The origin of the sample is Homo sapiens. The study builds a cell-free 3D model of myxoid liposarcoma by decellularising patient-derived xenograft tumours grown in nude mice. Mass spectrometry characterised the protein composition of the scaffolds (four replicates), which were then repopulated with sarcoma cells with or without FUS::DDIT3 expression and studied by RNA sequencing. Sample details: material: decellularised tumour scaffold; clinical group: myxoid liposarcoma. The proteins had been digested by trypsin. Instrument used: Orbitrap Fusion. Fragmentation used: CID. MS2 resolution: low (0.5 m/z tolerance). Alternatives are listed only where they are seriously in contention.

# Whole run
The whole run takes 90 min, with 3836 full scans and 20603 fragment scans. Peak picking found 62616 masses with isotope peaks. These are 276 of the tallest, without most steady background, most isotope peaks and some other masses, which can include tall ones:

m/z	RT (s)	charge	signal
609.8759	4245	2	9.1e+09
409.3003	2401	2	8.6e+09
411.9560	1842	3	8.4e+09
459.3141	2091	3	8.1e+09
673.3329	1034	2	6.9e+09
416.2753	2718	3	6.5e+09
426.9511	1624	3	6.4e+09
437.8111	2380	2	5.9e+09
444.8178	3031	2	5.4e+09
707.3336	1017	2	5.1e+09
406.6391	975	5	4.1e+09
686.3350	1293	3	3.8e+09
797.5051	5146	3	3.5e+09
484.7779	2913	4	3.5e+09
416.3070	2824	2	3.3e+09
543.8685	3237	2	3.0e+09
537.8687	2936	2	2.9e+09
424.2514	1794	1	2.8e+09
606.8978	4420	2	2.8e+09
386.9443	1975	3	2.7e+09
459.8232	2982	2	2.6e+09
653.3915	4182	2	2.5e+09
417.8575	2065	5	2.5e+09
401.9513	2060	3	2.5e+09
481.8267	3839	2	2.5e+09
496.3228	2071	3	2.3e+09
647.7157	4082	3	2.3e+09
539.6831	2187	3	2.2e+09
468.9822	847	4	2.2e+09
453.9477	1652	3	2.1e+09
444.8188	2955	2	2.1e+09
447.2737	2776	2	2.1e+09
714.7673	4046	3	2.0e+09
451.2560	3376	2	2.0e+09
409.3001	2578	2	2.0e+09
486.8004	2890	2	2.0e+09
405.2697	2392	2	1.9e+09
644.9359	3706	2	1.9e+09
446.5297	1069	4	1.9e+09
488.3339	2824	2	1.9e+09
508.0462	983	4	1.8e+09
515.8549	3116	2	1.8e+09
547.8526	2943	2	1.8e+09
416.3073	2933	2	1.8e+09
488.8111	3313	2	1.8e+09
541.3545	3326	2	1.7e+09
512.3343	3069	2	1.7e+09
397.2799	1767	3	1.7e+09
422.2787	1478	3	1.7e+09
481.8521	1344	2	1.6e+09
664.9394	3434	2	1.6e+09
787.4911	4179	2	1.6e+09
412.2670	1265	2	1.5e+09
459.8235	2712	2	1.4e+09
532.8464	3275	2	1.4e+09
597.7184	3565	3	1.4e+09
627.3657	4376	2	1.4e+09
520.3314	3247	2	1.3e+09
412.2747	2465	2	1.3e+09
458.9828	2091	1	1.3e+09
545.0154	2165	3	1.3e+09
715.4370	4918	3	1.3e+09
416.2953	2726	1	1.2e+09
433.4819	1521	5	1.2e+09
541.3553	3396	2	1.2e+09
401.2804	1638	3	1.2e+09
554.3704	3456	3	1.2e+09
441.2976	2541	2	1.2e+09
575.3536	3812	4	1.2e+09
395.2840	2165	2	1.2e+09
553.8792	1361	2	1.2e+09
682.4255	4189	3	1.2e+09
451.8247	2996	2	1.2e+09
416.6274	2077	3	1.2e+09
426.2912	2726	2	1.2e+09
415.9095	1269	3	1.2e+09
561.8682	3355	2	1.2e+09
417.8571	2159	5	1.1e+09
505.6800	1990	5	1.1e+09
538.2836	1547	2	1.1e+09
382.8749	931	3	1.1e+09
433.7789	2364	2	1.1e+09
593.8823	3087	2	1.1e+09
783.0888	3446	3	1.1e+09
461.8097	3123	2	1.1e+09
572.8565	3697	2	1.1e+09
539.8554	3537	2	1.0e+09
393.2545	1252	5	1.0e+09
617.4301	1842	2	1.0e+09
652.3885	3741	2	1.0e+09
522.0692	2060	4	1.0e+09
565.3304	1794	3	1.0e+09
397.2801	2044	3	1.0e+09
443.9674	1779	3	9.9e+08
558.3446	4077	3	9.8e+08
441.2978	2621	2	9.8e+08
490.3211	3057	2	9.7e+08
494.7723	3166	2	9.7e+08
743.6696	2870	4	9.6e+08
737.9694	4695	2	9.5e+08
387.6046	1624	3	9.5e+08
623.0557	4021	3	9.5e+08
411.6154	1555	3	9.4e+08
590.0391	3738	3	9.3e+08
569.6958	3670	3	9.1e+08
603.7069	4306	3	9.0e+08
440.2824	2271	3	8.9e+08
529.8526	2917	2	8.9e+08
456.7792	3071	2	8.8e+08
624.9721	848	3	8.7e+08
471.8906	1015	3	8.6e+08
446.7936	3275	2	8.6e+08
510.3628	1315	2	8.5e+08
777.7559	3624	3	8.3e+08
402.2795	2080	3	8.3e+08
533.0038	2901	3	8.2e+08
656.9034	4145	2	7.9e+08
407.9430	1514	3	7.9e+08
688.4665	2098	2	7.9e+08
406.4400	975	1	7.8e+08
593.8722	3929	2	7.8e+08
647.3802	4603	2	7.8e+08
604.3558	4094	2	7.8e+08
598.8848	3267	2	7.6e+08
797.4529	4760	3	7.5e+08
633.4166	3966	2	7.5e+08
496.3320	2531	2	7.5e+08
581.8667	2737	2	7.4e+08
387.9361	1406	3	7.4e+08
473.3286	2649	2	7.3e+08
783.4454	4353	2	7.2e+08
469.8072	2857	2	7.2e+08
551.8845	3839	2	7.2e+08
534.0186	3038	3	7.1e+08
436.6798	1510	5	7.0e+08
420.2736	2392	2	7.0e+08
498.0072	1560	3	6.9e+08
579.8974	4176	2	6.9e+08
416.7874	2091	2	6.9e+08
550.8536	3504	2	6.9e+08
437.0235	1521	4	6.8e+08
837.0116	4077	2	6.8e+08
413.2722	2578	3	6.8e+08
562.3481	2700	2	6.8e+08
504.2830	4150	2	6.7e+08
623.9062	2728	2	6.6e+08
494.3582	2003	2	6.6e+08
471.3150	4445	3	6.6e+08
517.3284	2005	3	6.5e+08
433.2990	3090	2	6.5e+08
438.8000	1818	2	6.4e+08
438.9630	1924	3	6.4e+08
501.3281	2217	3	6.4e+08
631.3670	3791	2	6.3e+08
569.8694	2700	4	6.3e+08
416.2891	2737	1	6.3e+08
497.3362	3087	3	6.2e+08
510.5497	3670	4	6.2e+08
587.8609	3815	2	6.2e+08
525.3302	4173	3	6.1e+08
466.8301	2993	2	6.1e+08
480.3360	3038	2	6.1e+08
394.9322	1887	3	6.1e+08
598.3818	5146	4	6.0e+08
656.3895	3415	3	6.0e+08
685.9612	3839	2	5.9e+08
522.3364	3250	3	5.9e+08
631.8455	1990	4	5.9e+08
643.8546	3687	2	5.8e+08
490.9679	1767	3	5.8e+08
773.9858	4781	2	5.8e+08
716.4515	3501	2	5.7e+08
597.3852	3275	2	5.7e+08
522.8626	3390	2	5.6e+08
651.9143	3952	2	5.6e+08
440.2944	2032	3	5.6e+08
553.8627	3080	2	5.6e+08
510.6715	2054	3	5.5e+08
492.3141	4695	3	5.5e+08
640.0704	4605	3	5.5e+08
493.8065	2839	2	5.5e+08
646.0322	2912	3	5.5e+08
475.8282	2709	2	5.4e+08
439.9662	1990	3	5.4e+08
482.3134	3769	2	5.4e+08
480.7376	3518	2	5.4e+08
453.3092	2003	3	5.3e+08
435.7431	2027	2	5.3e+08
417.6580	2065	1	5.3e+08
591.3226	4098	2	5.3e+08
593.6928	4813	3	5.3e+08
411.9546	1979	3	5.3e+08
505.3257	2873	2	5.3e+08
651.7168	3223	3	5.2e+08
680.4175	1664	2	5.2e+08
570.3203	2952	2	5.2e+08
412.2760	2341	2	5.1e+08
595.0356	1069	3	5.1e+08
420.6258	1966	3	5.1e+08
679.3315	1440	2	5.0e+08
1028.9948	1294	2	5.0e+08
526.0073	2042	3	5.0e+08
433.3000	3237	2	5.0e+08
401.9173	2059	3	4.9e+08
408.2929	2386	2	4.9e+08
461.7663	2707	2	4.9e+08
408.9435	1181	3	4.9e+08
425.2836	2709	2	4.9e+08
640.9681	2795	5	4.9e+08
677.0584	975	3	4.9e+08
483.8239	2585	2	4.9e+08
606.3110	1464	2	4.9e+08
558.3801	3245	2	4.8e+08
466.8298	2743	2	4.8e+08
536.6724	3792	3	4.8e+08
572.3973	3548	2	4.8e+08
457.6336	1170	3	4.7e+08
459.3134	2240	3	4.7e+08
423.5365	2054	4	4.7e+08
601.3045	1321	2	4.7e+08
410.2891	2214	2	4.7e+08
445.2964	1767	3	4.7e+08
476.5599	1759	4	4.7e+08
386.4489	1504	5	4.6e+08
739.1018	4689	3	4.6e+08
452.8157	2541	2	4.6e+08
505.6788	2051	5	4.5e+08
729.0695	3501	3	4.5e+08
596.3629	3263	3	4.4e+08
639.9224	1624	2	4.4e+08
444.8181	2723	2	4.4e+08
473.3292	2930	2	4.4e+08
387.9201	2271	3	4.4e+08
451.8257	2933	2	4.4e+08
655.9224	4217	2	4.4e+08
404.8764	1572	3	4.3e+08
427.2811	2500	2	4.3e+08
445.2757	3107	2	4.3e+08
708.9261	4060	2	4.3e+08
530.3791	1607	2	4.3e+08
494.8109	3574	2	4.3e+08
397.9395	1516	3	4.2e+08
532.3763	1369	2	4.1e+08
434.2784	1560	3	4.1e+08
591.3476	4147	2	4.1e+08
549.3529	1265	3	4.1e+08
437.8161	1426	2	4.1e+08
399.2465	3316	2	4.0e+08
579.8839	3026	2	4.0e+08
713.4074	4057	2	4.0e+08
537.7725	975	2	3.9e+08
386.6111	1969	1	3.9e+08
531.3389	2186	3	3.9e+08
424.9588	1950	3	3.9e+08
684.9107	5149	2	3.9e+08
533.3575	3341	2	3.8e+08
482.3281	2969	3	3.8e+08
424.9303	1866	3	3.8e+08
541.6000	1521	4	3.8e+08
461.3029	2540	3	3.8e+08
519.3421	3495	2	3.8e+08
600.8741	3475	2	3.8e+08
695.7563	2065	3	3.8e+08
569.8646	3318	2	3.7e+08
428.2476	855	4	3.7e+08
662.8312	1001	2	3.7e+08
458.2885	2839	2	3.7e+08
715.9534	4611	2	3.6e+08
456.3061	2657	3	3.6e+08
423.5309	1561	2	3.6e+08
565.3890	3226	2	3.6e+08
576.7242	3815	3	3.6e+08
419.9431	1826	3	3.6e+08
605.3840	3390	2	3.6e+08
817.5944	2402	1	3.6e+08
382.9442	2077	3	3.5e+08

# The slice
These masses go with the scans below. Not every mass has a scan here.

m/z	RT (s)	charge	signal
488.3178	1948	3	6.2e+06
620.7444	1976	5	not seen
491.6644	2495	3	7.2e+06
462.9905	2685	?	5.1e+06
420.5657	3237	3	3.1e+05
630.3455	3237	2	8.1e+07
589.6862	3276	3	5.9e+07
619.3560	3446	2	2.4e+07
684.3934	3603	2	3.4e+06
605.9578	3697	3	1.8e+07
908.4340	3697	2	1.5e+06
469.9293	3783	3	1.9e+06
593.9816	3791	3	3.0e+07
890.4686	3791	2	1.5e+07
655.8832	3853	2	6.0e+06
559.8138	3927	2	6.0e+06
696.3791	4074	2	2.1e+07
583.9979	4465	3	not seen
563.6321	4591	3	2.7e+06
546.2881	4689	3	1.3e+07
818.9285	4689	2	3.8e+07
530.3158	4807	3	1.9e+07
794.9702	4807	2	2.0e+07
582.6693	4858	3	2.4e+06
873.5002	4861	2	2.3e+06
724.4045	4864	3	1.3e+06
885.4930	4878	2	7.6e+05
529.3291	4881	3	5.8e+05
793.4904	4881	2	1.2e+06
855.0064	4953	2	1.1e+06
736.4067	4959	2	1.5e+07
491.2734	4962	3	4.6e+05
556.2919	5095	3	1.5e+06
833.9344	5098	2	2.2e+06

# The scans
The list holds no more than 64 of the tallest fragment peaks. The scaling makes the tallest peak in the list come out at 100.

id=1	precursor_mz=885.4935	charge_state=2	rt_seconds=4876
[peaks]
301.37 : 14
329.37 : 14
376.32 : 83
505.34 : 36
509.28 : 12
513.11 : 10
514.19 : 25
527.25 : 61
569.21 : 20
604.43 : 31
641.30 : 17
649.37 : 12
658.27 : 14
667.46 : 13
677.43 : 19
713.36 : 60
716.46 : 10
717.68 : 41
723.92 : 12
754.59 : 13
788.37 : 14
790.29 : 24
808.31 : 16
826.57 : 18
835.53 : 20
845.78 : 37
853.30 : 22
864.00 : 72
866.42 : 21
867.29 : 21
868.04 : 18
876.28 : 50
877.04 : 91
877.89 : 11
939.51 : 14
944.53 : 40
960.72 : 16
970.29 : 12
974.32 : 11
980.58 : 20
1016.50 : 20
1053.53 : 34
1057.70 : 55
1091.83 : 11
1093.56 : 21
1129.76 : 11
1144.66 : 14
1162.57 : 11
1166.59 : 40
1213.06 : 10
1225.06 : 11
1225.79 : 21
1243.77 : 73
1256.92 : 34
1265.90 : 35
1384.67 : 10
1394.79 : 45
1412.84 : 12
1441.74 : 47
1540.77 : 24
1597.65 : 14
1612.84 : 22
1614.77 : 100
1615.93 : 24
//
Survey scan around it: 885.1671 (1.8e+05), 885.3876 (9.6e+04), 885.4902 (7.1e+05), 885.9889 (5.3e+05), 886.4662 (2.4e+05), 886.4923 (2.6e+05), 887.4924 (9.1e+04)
Peak annotations: 301.37 a1; 329.37 b1; 376.32 y1; 505.34 y2; 604.43 y3; 649.37 a4; 677.43 b4; 717.68 y4; 866.42 y5; 876.28 precursor-H2O++; 980.58 y6; 1053.53 b7; 1093.56 y7; 1166.59 b8; 1384.67 y9; 1394.79 b10; 1441.74 y10
Putative peptide: (tmt)-VGQYLNC(mmts)IVEK(tmt) 0.90

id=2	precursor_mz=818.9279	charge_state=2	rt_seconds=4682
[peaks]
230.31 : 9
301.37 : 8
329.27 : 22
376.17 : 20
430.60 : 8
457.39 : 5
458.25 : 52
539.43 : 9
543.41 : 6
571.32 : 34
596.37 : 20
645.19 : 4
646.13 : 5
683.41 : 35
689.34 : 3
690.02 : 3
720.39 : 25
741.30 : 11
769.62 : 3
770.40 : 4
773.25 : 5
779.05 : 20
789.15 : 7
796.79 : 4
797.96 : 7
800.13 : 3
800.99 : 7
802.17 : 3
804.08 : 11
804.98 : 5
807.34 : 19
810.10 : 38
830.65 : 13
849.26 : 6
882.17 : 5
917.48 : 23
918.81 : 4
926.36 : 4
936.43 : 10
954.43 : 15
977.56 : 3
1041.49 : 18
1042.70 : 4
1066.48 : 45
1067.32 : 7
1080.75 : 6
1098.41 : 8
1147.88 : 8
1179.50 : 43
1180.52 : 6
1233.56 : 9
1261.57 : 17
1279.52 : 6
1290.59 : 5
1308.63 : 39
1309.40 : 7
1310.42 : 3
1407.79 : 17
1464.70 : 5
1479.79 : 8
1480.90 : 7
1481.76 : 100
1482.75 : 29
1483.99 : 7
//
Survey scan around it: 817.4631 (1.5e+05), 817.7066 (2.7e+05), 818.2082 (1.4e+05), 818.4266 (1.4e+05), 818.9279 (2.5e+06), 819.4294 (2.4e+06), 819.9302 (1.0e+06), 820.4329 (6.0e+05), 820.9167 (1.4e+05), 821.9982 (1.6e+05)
Peak annotations: 301.37 a1; 329.27 b1; 376.17 y1; 458.25 b2; 539.43 y2; 543.41 a3; 571.32 b3; 596.37 y3; 683.41 y4; 720.39 b4; 807.34 b5; 810.10 precursor-H2O++; 830.65 y5; 917.48 y6; 926.36 a6; 936.43 b6-H2O; 954.43 b6; 1041.49 b7; 1066.48 y7; 1067.32 y7 13C; 1098.41 b8; 1179.50 y8; 1180.52 y8 13C; 1233.56 a9; 1261.57 b9; 1290.59 y9-H2O; 1308.63 y9
Putative peptide: (tmt)-VELC(mmts)SFSGYK(tmt) 0.99

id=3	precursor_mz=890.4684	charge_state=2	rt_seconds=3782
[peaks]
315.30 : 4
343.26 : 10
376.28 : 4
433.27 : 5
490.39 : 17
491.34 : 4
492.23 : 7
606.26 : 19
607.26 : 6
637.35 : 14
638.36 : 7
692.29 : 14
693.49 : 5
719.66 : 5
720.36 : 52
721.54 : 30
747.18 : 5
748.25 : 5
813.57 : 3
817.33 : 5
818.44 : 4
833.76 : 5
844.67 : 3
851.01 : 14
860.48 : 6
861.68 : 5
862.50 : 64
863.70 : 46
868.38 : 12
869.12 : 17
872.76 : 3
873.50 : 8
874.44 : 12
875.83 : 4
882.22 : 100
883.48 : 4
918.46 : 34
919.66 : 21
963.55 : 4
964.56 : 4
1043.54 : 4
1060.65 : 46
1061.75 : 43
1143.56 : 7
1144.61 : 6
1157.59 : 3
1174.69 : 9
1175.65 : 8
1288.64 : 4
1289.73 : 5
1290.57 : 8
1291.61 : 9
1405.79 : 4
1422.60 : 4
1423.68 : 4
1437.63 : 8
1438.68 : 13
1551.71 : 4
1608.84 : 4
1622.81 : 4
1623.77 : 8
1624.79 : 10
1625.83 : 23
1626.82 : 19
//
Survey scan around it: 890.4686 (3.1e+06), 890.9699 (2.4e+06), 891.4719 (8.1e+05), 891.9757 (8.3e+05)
Peak annotations: 315.30 a1; 343.26 b1; 376.28 y1; 433.27 y2; 490.39 y3; 491.34 y3 13C; 492.23 b2; 606.26 b3; 607.26 b3 13C; 637.35 y4; 638.36 y4 13C; 692.29 a4; 720.36 b4; 721.54 b4 13C; 817.33 b5; 862.50 y6; 863.70 y6 13C; 918.46 b6; 963.55 y7; 1043.54 y8-NH3; 1060.65 y8; 1143.56 b8; 1144.61 b8 13C; 1157.59 y9-NH3; 1174.69 y9; 1175.65 y9 13C; 1288.64 y10; 1290.57 b9; 1437.63 y11
Putative peptide: (tmt)-LC(mmts)NNPTPQFGGK(tmt) 0.99

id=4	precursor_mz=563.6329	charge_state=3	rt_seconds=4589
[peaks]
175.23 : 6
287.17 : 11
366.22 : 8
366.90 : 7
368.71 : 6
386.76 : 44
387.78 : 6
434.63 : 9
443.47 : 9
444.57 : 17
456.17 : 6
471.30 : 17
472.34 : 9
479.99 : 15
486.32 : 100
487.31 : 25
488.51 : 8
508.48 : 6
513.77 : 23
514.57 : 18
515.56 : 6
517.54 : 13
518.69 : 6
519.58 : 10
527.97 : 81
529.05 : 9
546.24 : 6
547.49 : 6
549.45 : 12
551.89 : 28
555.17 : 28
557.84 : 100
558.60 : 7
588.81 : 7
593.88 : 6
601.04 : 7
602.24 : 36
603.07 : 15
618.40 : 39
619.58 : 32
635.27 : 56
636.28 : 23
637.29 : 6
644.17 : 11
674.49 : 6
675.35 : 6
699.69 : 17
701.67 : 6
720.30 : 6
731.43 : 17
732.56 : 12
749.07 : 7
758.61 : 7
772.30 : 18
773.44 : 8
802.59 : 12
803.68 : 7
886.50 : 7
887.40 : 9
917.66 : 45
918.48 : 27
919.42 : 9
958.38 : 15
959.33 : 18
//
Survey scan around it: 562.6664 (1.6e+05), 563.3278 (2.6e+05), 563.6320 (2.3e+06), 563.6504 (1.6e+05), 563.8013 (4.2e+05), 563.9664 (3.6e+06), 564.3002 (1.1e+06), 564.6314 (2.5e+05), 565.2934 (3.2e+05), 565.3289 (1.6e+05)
Peak annotations: 175.23 y1; 386.76 y6++; 471.30 b2; 479.99 y8++; 486.32 y4; 487.31 y4 13C; 527.97 b7++; 557.84 precursor-H2O+++; 602.24 b8++; 618.40 b3; 635.27 y5; 636.28 y5 13C; 731.43 b4; 772.30 y6; 773.44 y6 13C; 802.59 b5; 803.68 b5 13C; 887.40 y7; 958.38 y8
Putative peptide: (tmt)-LQFIADHC(mmts)PTLR 0.99

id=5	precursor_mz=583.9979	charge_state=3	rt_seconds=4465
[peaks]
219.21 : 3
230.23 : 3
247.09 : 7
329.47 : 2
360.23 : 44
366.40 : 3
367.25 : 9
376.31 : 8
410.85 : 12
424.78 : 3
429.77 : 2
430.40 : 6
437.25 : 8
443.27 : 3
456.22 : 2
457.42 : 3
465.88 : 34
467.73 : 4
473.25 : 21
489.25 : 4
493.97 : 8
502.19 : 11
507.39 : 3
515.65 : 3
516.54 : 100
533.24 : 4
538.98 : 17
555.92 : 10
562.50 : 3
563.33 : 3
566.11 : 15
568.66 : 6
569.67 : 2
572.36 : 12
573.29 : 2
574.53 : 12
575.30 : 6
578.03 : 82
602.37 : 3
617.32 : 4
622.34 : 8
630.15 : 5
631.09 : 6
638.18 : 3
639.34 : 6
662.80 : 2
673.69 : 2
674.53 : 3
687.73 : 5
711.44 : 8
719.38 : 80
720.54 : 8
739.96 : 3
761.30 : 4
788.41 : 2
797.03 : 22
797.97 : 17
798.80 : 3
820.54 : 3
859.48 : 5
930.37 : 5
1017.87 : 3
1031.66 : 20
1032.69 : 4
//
Peak annotations: 360.23 y4++; 376.31 y1; 410.85 y5++; 430.40 b5++; 465.88 b6++; 473.25 y2; 516.54 b7++; 555.92 b8-H2O++; 578.03 precursor-H2O+++; 622.34 y3; 719.38 y4; 720.54 y4 13C; 820.54 y5; 859.48 b5; 1031.66 b7; 1032.69 b7 13C
Putative peptide: (tmt)-IIQFQATPC(mmts)PK(tmt) 0.99

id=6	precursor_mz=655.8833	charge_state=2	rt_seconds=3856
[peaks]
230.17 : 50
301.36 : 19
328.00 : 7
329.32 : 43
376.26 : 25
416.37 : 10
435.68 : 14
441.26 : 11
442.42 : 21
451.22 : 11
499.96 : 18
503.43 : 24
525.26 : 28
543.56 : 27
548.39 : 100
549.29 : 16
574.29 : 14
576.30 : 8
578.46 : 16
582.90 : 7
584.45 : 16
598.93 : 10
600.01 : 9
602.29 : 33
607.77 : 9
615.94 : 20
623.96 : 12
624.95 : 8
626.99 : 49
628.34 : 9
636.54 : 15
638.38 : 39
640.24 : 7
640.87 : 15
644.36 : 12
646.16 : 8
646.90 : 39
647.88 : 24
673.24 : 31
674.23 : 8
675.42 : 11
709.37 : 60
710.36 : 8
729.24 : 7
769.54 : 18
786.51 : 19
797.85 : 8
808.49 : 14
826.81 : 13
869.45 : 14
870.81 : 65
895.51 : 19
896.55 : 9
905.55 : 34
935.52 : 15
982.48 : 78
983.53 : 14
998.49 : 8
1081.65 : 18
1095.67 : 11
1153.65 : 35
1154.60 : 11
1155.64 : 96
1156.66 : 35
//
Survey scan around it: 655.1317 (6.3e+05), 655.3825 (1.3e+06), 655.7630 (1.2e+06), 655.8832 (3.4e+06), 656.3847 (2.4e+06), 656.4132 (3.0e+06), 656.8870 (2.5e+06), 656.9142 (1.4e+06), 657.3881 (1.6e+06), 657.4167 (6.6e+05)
Peak annotations: 301.36 a1; 329.32 b1; 376.26 y1; 416.37 b2; 503.43 b3; 525.26 y2; 584.45 b4-H2O; 602.29 b4; 638.38 y3; 646.90 precursor-H2O++; 709.37 y4; 710.36 y4 13C; 786.51 b6; 808.49 y5; 895.51 y6; 896.55 y6 13C; 935.52 b7; 982.48 y7; 983.53 y7 13C
Putative peptide: (tmt)-VSSVALC(mmts)K(tmt) 0.99

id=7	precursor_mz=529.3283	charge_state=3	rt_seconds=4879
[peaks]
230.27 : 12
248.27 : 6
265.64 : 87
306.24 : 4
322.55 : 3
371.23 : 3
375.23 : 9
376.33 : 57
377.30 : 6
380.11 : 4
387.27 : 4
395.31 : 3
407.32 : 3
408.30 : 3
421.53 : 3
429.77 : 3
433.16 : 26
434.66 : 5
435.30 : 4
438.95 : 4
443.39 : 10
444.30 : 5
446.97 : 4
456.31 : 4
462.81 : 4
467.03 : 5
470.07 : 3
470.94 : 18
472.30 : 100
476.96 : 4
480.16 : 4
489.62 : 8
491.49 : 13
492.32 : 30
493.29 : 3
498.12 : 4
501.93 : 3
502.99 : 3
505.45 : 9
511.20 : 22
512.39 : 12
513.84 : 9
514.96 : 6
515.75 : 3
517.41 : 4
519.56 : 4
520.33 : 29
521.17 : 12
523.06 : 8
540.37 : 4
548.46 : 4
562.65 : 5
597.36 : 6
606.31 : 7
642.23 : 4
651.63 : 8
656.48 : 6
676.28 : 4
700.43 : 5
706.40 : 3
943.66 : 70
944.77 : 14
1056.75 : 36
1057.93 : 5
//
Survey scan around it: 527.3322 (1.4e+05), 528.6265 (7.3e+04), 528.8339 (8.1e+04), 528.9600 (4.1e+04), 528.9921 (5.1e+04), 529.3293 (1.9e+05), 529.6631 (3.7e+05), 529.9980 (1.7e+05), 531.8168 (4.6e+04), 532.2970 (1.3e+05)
Peak annotations: 265.64 y3++; 376.33 y1; 377.30 y1 13C; 407.32 y6++; 433.16 y2; 472.30 b7++; 700.43 y5; 943.66 b7; 944.77 b7 13C; 1056.75 b8; 1057.93 b8 13C
Putative peptide: (tmt)-AFIDPLGLPGK(tmt) 0.99

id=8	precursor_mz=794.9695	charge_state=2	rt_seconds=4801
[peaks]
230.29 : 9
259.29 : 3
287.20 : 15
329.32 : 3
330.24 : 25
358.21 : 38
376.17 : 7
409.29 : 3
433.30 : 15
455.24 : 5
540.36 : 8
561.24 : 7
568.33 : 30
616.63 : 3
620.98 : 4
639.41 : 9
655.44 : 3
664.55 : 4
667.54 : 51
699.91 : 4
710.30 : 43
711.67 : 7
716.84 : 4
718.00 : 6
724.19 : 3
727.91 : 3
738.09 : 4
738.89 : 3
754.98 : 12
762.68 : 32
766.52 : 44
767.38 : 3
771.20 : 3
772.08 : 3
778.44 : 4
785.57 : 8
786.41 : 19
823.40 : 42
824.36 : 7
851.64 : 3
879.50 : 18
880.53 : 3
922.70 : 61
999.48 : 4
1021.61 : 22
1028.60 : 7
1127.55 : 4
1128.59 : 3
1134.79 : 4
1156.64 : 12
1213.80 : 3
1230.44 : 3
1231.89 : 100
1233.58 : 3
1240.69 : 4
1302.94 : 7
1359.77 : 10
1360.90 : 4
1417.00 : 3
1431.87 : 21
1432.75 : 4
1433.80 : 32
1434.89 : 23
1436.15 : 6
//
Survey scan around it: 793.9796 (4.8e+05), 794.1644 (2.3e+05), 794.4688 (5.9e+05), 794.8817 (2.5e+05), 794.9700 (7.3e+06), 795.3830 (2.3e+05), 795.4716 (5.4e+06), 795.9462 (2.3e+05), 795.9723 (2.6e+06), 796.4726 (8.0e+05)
Peak annotations: 259.29 a1; 287.20 b1; 330.24 a2; 358.21 b2; 376.17 y1; 433.30 y2; 455.24 b3; 540.36 a4; 561.24 y3; 568.33 b4; 639.41 a5; 667.54 b5; 710.30 y4; 766.52 b6; 767.38 b6 13C; 823.40 y5; 824.36 y5 13C; 851.64 a7; 879.50 b7; 880.53 b7 13C; 922.70 y6; 1021.61 y7; 1028.60 b8; 1134.79 y8; 1156.64 b9; 1231.89 y9
Putative peptide: (tmt)-GAPLVVIC(mmts)QGK(tmt) 0.99

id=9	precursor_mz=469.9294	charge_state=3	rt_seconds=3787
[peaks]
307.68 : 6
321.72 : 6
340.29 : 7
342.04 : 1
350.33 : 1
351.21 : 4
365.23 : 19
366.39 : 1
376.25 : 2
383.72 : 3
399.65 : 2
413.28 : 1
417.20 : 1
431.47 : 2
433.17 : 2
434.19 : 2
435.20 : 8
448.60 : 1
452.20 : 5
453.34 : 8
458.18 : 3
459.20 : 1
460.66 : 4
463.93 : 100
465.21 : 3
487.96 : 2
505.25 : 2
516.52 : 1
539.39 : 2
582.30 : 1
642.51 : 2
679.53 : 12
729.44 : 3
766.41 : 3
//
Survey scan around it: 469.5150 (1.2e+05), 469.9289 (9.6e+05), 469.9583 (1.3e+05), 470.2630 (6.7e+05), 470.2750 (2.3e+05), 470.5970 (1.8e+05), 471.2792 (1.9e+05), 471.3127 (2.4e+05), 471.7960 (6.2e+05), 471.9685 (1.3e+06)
Peak annotations: 321.72 b3++; 340.29 y5++; 365.23 b4++; 383.72 y6++; 435.20 y3; 452.20 y7++; 463.93 precursor-H2O+++; 505.25 b2; 642.51 b3; 679.53 y5; 729.44 b4; 766.41 y6
Putative peptide: (tmt)-QFHSPFIFR 0.99

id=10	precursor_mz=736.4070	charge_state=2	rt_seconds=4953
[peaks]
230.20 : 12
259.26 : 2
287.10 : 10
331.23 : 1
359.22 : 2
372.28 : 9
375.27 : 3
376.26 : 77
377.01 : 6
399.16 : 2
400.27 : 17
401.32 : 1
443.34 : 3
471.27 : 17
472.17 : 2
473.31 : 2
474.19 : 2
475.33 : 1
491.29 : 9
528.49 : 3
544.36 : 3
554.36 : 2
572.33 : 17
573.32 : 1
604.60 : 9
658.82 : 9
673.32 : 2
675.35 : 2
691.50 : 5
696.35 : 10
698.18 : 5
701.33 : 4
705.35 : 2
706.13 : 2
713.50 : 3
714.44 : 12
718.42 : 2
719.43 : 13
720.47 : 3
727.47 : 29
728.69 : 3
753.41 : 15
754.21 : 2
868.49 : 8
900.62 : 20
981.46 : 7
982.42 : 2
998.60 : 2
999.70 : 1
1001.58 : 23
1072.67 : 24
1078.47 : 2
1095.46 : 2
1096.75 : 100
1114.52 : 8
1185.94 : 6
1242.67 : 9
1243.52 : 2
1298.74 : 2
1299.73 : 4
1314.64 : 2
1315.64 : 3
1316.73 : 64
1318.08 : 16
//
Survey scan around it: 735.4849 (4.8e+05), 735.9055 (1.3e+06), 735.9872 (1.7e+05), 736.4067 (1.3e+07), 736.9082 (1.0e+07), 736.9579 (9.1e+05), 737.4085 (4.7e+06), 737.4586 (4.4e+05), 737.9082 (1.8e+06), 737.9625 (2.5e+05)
Peak annotations: 259.26 a1; 287.10 b1; 372.28 a2; 376.26 y1; 400.27 b2; 401.32 b2 13C; 443.34 a3; 471.27 b3; 472.17 b3 13C; 474.19 y2-NH3; 491.29 y2; 544.36 a4; 554.36 b4-H2O; 572.33 b4; 573.32 b4 13C; 604.60 y3; 691.50 a5; 701.33 b5-H2O; 719.43 b5; 720.47 b5 13C; 727.47 precursor-H2O++; 753.41 y4; 868.49 b6; 900.62 y5; 981.46 b7; 982.42 b7 13C; 1001.58 y6; 1072.67 y7; 1096.75 b8
Putative peptide: (tmt)-GLATFC(mmts)LDK(tmt) 0.99

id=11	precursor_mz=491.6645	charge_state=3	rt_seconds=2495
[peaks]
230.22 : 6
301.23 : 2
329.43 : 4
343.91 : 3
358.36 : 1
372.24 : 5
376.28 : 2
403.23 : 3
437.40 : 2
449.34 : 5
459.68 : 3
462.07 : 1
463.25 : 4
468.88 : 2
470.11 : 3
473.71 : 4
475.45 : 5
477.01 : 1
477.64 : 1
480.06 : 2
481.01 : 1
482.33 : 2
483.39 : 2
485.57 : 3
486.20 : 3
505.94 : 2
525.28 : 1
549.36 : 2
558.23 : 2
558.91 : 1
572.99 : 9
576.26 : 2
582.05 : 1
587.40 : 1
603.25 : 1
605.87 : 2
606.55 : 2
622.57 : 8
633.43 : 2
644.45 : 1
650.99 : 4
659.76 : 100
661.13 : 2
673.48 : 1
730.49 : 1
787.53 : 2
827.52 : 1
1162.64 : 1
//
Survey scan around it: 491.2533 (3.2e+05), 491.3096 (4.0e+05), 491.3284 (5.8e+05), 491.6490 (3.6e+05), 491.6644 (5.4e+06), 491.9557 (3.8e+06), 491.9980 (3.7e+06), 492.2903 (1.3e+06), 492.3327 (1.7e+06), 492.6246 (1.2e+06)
Peak annotations: 329.43 b1; 343.91 b2++; 372.24 b3++; 376.28 y1; 449.34 b5++; 463.25 y2; 572.99 y7++; 633.43 y4; 730.49 y5; 787.53 y6
Putative peptide: (tmt)-VK(tmt)GPGISK(tmt) 0.99

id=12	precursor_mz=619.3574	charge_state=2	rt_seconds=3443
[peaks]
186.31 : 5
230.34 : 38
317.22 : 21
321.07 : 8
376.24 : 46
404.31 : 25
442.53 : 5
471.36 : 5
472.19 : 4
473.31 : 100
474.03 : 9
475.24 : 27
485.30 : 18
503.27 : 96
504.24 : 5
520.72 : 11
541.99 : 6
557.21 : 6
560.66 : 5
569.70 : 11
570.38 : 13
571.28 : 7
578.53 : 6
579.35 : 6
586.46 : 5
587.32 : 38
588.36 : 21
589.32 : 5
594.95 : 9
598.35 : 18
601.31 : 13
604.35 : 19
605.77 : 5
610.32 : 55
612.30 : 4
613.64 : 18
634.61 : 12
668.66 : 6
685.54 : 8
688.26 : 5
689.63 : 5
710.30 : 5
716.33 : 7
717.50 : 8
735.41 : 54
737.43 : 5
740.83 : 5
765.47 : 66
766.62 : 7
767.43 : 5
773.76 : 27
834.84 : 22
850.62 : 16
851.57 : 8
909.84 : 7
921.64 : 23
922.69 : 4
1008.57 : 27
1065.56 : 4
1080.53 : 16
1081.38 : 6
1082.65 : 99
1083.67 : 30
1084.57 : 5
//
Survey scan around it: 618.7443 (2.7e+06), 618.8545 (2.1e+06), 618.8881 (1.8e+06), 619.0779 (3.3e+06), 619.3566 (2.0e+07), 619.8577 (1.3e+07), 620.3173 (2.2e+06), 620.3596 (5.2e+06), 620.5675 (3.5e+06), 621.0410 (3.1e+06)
Peak annotations: 317.22 b1; 376.24 y1 or a2; 404.31 b2; 473.31 y2; 475.24 a3; 485.30 b3-H2O; 503.27 b3; 504.24 b3 13C; 598.35 b4-H2O; 604.35 y3-H2O; 610.32 precursor-H2O++; 735.41 y4; 737.43 a5; 765.47 b5; 766.62 b5 13C; 921.64 y6; 922.69 y6 13C
Putative peptide: (tmt)-SSVLC(mmts)PK(tmt) 0.95

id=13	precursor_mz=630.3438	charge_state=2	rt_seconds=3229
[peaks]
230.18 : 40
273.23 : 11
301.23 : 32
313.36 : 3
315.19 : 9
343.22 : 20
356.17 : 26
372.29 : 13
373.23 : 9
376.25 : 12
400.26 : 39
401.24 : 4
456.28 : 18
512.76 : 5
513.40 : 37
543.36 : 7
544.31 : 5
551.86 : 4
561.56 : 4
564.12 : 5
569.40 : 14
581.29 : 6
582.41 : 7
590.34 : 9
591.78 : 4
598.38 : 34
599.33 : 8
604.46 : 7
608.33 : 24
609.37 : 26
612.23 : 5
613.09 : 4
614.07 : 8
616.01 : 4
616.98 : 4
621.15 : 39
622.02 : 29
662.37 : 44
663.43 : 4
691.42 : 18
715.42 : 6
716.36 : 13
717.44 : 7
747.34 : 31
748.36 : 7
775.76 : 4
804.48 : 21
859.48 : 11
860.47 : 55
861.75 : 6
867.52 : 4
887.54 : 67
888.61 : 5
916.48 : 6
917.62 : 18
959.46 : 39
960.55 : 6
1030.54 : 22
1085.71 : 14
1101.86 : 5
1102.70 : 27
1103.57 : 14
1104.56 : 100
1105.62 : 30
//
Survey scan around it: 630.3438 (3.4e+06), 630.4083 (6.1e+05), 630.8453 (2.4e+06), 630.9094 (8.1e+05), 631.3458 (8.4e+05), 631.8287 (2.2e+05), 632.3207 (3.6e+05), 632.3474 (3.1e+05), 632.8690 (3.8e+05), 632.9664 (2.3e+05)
Peak annotations: 273.23 a1; 301.23 b1; 356.17 y3-NH3; 372.29 a2; 373.23 y3; 400.26 b2; 401.24 b2 13C; 513.40 b3; 581.29 y5-NH3; 598.38 y5; 599.33 y5 13C; 621.15 precursor-H2O++; 662.37 b4; 663.43 b4 13C; 747.34 y6; 748.36 y6 13C; 859.48 a6; 860.47 y7; 887.54 b6; 888.61 b6 13C; 959.46 y8; 960.55 y8 13C; 1085.71 b8
Putative peptide: (tmt)-AVLC(mmts)PQPTR 0.99

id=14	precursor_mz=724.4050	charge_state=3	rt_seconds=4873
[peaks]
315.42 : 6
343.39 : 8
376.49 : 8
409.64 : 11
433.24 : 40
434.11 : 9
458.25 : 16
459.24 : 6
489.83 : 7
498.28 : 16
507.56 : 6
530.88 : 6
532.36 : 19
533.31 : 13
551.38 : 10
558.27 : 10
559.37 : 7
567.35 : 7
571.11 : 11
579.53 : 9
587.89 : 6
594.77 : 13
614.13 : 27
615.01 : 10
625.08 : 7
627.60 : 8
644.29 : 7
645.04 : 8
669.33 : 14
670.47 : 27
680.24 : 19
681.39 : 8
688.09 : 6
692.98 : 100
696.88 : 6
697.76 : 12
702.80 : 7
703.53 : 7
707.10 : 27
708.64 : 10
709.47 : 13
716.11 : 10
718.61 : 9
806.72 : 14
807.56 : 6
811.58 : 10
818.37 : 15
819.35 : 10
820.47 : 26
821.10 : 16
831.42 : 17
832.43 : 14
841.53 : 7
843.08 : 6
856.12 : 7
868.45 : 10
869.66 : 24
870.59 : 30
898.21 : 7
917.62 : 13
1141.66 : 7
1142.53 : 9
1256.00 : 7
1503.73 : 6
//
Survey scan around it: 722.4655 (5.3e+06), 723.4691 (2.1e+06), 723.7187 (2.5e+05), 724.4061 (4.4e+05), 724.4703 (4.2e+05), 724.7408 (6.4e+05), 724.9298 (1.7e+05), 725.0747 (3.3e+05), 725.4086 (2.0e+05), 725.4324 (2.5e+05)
Peak annotations: 409.64 y5++; 433.24 y2; 434.11 y2 13C; 498.28 b8-H2O++; 532.36 y3; 669.33 y4; 718.61 precursor-H2O+++; 811.58 b14-H2O++; 818.37 y5; 819.35 y5 13C; 820.47 b14++; 1141.66 b10
Putative peptide: (tmt)-LQGEGLSVAGIVC(mmts)HVGK(tmt) 0.99

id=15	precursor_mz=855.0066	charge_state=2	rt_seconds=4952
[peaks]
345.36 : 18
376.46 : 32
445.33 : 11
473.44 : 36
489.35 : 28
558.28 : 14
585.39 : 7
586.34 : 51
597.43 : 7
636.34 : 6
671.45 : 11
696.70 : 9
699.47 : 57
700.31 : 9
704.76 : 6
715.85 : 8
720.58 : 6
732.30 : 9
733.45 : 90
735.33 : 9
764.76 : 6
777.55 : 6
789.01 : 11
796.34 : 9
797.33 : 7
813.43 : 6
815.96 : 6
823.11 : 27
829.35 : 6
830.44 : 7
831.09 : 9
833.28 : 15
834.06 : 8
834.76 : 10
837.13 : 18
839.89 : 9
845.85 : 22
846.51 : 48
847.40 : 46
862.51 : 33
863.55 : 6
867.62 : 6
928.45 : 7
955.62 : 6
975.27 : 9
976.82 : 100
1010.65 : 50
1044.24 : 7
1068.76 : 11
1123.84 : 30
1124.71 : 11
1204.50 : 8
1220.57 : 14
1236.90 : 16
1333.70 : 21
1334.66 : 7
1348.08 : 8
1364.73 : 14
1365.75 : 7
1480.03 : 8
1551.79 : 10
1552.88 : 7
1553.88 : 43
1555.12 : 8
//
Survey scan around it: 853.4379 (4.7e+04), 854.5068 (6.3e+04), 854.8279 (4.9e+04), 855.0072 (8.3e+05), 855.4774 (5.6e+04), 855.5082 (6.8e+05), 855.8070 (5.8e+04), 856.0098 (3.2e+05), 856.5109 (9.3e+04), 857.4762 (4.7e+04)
Peak annotations: 345.36 b1; 376.46 y1; 445.33 a2; 473.44 b2; 489.35 y2; 558.28 a3; 586.34 b3; 636.34 y3; 671.45 a4; 699.47 b4; 700.31 b4 13C; 733.45 y4; 830.44 y5-NH3; 845.85 precursor-H2O++; 862.51 b5; 863.55 b5 13C; 976.82 b6; 1010.65 y6; 1123.84 y7; 1124.71 y7 13C; 1220.57 b8; 1236.90 y8; 1333.70 b9; 1334.66 b9 13C; 1364.73 y9; 1365.75 y9 13C
Putative peptide: (tmt)-DQLLYNPFLK(tmt) 0.99

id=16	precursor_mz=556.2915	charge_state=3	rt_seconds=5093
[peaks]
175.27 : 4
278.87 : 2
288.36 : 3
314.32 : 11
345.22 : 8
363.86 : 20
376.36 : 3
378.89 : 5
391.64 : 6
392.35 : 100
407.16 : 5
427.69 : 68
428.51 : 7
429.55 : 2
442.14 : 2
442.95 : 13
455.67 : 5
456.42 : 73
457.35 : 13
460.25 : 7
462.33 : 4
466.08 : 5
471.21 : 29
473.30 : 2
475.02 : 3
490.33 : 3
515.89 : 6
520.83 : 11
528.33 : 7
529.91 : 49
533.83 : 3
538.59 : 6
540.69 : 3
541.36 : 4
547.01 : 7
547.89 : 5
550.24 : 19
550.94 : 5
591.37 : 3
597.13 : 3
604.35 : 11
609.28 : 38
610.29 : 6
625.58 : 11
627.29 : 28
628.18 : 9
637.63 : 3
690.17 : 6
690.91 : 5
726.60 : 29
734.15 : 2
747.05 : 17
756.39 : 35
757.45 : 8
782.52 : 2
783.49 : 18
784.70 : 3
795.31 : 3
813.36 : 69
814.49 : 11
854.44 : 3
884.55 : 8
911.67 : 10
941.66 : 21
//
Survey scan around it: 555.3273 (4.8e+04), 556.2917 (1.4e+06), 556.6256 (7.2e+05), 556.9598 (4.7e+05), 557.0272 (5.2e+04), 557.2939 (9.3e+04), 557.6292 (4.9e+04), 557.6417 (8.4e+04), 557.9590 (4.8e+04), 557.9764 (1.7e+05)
Peak annotations: 175.27 y1; 288.36 y2; 314.32 b4++; 345.22 y3; 363.86 b5++; 392.35 b6++; 407.16 y7++; 427.69 b7++; 442.95 y8++; 456.42 b8++; 460.25 y4; 471.21 y9++; 520.83 y10++ or b9-H2O++; 529.91 b9++; 591.37 y5-H2O; 604.35 b10++; 609.28 y5; 610.29 y5 13C; 627.29 b4; 628.18 b4 13C; 726.60 b5; 747.05 b13++; 756.39 y6; 757.45 y6 13C; 783.49 b6; 813.36 y7; 814.49 y7 13C; 854.44 b7; 884.55 y8; 911.67 b8; 941.66 y9
Putative peptide: (tmt)-NIVAVGAGFC(mmts)DGLR 0.99

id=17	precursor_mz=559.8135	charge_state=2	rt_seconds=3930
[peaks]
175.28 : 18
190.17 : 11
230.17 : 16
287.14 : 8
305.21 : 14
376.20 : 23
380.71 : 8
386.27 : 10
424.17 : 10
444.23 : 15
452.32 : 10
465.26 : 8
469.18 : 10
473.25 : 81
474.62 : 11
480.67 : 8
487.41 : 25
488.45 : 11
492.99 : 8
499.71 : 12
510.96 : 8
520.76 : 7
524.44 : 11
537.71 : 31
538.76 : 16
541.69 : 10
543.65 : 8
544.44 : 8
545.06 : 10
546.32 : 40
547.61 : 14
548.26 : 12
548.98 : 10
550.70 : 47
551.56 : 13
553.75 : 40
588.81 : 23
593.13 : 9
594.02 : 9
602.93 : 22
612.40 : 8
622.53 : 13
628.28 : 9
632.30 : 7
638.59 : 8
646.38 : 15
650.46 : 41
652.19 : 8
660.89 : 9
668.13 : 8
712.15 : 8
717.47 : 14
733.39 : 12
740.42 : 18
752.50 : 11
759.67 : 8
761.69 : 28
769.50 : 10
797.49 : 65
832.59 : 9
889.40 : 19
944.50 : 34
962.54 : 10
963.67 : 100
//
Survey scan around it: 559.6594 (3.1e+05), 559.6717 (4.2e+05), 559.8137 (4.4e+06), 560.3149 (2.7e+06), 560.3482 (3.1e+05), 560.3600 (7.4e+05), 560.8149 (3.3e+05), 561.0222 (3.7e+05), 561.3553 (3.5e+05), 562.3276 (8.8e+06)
Peak annotations: 175.28 y1; 287.14 b1; 305.21 y2-NH3; 386.27 b2; 452.32 y3-NH3; 487.41 b3; 488.45 b3 13C; 550.70 precursor-H2O++; 650.46 b4; 733.39 y5; 769.50 a5; 797.49 b5; 832.59 y6; 944.50 b6
Putative peptide: (tmt)-GVTYFFR 0.99

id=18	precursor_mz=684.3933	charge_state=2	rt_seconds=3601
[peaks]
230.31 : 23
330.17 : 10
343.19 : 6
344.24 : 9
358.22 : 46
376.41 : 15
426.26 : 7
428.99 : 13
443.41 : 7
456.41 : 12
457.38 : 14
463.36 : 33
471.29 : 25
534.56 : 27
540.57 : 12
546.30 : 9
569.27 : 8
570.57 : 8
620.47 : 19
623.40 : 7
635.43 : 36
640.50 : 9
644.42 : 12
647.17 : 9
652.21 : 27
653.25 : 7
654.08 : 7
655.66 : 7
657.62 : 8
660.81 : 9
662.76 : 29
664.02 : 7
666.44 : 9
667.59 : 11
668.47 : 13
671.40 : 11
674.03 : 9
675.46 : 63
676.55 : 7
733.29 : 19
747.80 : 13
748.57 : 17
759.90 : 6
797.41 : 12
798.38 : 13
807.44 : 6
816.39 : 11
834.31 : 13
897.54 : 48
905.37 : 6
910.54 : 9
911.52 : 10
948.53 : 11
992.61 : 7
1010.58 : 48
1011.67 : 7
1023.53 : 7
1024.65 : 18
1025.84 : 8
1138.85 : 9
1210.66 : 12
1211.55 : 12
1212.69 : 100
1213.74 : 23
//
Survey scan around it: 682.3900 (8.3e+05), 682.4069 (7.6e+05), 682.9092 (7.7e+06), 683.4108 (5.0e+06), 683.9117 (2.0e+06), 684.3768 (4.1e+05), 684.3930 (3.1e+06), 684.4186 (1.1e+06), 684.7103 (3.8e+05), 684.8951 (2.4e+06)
Peak annotations: 330.17 a1; 358.22 b1; 376.41 y1; 443.41 a2; 463.36 y2; 471.29 b2; 534.56 y3; 620.47 b3; 635.43 y4; 675.46 precursor-H2O++; 733.29 b4; 748.57 y5; 816.39 b5-H2O; 834.31 b5; 897.54 y6; 905.37 b6; 1010.58 y7; 1011.67 y7 13C
Putative peptide: (tmt)-QLC(mmts)LTASK(tmt) 0.99

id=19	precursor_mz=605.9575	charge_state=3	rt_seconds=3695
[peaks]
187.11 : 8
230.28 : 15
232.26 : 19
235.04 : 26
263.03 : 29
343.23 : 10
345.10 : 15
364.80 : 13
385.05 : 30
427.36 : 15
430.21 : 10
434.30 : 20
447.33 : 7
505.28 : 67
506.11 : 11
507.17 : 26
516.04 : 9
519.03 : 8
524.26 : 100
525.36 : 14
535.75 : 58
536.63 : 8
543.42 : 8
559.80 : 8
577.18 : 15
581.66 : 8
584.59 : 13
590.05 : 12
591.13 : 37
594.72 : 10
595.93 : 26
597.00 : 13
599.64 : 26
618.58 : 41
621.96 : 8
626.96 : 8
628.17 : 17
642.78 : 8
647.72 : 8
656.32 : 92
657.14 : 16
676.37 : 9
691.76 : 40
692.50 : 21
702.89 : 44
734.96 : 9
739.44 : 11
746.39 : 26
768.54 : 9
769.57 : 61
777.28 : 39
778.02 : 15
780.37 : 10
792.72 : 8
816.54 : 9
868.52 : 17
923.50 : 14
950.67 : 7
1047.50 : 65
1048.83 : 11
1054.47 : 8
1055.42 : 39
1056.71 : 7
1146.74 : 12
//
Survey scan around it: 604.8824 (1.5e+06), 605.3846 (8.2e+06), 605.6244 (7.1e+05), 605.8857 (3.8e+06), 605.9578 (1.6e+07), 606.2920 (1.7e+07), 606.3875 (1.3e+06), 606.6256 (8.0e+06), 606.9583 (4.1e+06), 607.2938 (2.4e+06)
Peak annotations: 232.26 y2; 235.04 a2; 263.03 b2; 385.05 b4++; 434.30 y4; 447.33 y8++; 505.28 y5; 506.11 y5 13C; 519.03 y12+++; 524.26 y10++; 535.75 b7++; 591.13 b8-H2O++; 618.58 y6; 656.32 b9++; 691.76 b10++; 702.89 y11++; 746.39 y7; 769.57 b4; 777.28 y12++; 923.50 b6; 950.67 y9; 1047.50 y10
Putative peptide: C(mmts)IC(mmts)K(tmt)PGFQLASDGR 0.99

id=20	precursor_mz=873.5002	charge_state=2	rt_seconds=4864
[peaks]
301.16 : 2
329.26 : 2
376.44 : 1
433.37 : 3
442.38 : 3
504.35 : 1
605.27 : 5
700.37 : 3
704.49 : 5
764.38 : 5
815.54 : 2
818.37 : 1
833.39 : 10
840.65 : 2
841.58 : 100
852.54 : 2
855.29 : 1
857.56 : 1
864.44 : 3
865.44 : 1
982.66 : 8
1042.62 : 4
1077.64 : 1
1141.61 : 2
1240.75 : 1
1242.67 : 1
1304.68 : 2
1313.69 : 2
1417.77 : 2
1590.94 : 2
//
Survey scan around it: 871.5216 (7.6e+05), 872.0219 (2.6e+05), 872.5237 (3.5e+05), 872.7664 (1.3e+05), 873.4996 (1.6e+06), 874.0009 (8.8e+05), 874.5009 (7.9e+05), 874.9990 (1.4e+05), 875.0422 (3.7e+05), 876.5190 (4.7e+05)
Peak annotations: 329.26 b1; 433.37 y2; 442.38 b2; 504.35 y3; 605.27 b3; 700.37 y10-H2O++; 704.49 b4; 764.38 y5; 864.44 precursor-H2O++; 982.66 b6; 1042.62 y7; 1242.67 b8; 1304.68 y9; 1313.69 b9; 1417.77 y10
Putative peptide: (tmt)-VLYVYDM(ox)LAGK(tmt) 0.99

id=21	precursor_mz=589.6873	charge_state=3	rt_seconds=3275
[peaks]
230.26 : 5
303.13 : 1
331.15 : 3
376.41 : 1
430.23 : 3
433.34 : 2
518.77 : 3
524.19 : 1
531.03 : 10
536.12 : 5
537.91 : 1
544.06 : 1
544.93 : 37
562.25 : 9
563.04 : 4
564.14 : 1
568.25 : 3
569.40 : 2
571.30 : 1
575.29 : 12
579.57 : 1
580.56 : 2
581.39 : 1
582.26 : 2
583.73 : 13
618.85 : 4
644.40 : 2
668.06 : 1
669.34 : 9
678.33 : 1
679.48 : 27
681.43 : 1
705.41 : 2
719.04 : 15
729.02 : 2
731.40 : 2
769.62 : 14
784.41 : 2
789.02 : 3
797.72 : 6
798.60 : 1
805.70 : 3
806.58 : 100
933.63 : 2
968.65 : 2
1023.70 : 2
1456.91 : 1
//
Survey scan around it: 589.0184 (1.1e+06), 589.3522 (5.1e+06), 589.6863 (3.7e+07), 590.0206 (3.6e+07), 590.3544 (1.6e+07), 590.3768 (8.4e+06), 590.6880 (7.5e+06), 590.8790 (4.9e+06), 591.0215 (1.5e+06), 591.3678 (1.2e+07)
Peak annotations: 331.15 b1; 430.23 b2; 518.77 y5++; 544.93 b6++; 562.25 y6++; 582.26 y3; 583.73 precursor-H2O+++; 618.85 y7++; 644.40 b4; 669.34 y8++; 679.48 y4; 719.04 y9++; 731.40 b5
Putative peptide: (tmt)-TVTISK(tmt)PC(mmts)GK(tmt) 0.99

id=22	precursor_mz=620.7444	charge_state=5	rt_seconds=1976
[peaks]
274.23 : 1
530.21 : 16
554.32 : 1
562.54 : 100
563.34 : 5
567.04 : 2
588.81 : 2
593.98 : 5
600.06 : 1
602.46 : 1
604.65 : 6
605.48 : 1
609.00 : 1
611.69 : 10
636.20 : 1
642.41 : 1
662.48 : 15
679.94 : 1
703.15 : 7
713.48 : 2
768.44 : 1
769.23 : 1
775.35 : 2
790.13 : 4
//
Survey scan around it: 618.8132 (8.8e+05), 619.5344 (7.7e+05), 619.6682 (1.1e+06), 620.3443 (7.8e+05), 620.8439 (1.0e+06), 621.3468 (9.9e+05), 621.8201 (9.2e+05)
Peak annotations: no ion series assigned
Putative peptide: not identified

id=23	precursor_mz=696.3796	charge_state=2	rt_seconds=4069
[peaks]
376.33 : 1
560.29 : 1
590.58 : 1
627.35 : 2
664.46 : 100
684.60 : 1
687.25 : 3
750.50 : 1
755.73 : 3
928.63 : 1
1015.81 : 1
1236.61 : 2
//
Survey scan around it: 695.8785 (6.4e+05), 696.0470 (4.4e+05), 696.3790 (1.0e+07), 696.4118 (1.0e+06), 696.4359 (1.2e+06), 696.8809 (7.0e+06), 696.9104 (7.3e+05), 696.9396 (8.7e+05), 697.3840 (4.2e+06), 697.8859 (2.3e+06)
Peak annotations: 376.33 y1; 590.58 y3
Putative peptide: (tmt)-M(ox)C(mmts)YLTIK(tmt) 0.90

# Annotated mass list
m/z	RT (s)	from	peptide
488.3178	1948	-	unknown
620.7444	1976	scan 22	unknown
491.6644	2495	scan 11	(tmt)-VK(tmt)GPGISK(tmt)
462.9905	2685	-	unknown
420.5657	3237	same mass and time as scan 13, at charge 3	(tmt)-AVLC(mmts)PQPTR
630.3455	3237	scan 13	(tmt)-AVLC(mmts)PQPTR
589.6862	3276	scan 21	(tmt)-TVTISK(tmt)PC(mmts)GK(tmt)
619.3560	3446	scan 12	(tmt)-SSVLC(mmts)PK(tmt)
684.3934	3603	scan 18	(tmt)-QLC(mmts)LTASK(tmt)
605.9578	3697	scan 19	C(mmts)IC(mmts)K(tmt)PGFQLASDGR
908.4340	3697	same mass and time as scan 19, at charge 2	C(mmts)IC(mmts)K(tmt)PGFQLASDGR
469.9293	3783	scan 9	(tmt)-QFHSPFIFR
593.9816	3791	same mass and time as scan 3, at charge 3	(tmt)-LC(mmts)NNPTPQFGGK(tmt)
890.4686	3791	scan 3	(tmt)-LC(mmts)NNPTPQFGGK(tmt)
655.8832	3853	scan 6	(tmt)-VSSVALC(mmts)K(tmt)
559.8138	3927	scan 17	(tmt)-GVTYFFR
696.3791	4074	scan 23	(tmt)-M(ox)C(mmts)YLTIK(tmt)
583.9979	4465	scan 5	(tmt)-IIQFQATPC(mmts)PK(tmt)
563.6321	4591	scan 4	(tmt)-LQFIADHC(mmts)PTLR
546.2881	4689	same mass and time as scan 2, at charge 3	(tmt)-VELC(mmts)SFSGYK(tmt)
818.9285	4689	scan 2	(tmt)-VELC(mmts)SFSGYK(tmt)
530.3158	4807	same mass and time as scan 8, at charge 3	(tmt)-GAPLVVIC(mmts)QGK(tmt)
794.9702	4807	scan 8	(tmt)-GAPLVVIC(mmts)QGK(tmt)
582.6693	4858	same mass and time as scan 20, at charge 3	(tmt)-VLYVYDM(ox)LAGK(tmt)
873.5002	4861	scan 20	(tmt)-VLYVYDM(ox)LAGK(tmt)
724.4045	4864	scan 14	(tmt)-LQGEGLSVAGIVC(mmts)HVGK(tmt)
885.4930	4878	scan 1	(tmt)-VGQYLNC(mmts)IVEK(tmt)
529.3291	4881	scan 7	(tmt)-AFIDPLGLPGK(tmt)
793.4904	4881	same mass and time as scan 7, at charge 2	(tmt)-AFIDPLGLPGK(tmt)
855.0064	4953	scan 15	(tmt)-DQLLYNPFLK(tmt)
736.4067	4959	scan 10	(tmt)-GLATFC(mmts)LDK(tmt)
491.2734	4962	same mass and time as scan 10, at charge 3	(tmt)-GLATFC(mmts)LDK(tmt)
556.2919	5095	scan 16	(tmt)-NIVAVGAGFC(mmts)DGLR
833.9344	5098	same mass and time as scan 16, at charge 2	(tmt)-NIVAVGAGFC(mmts)DGLR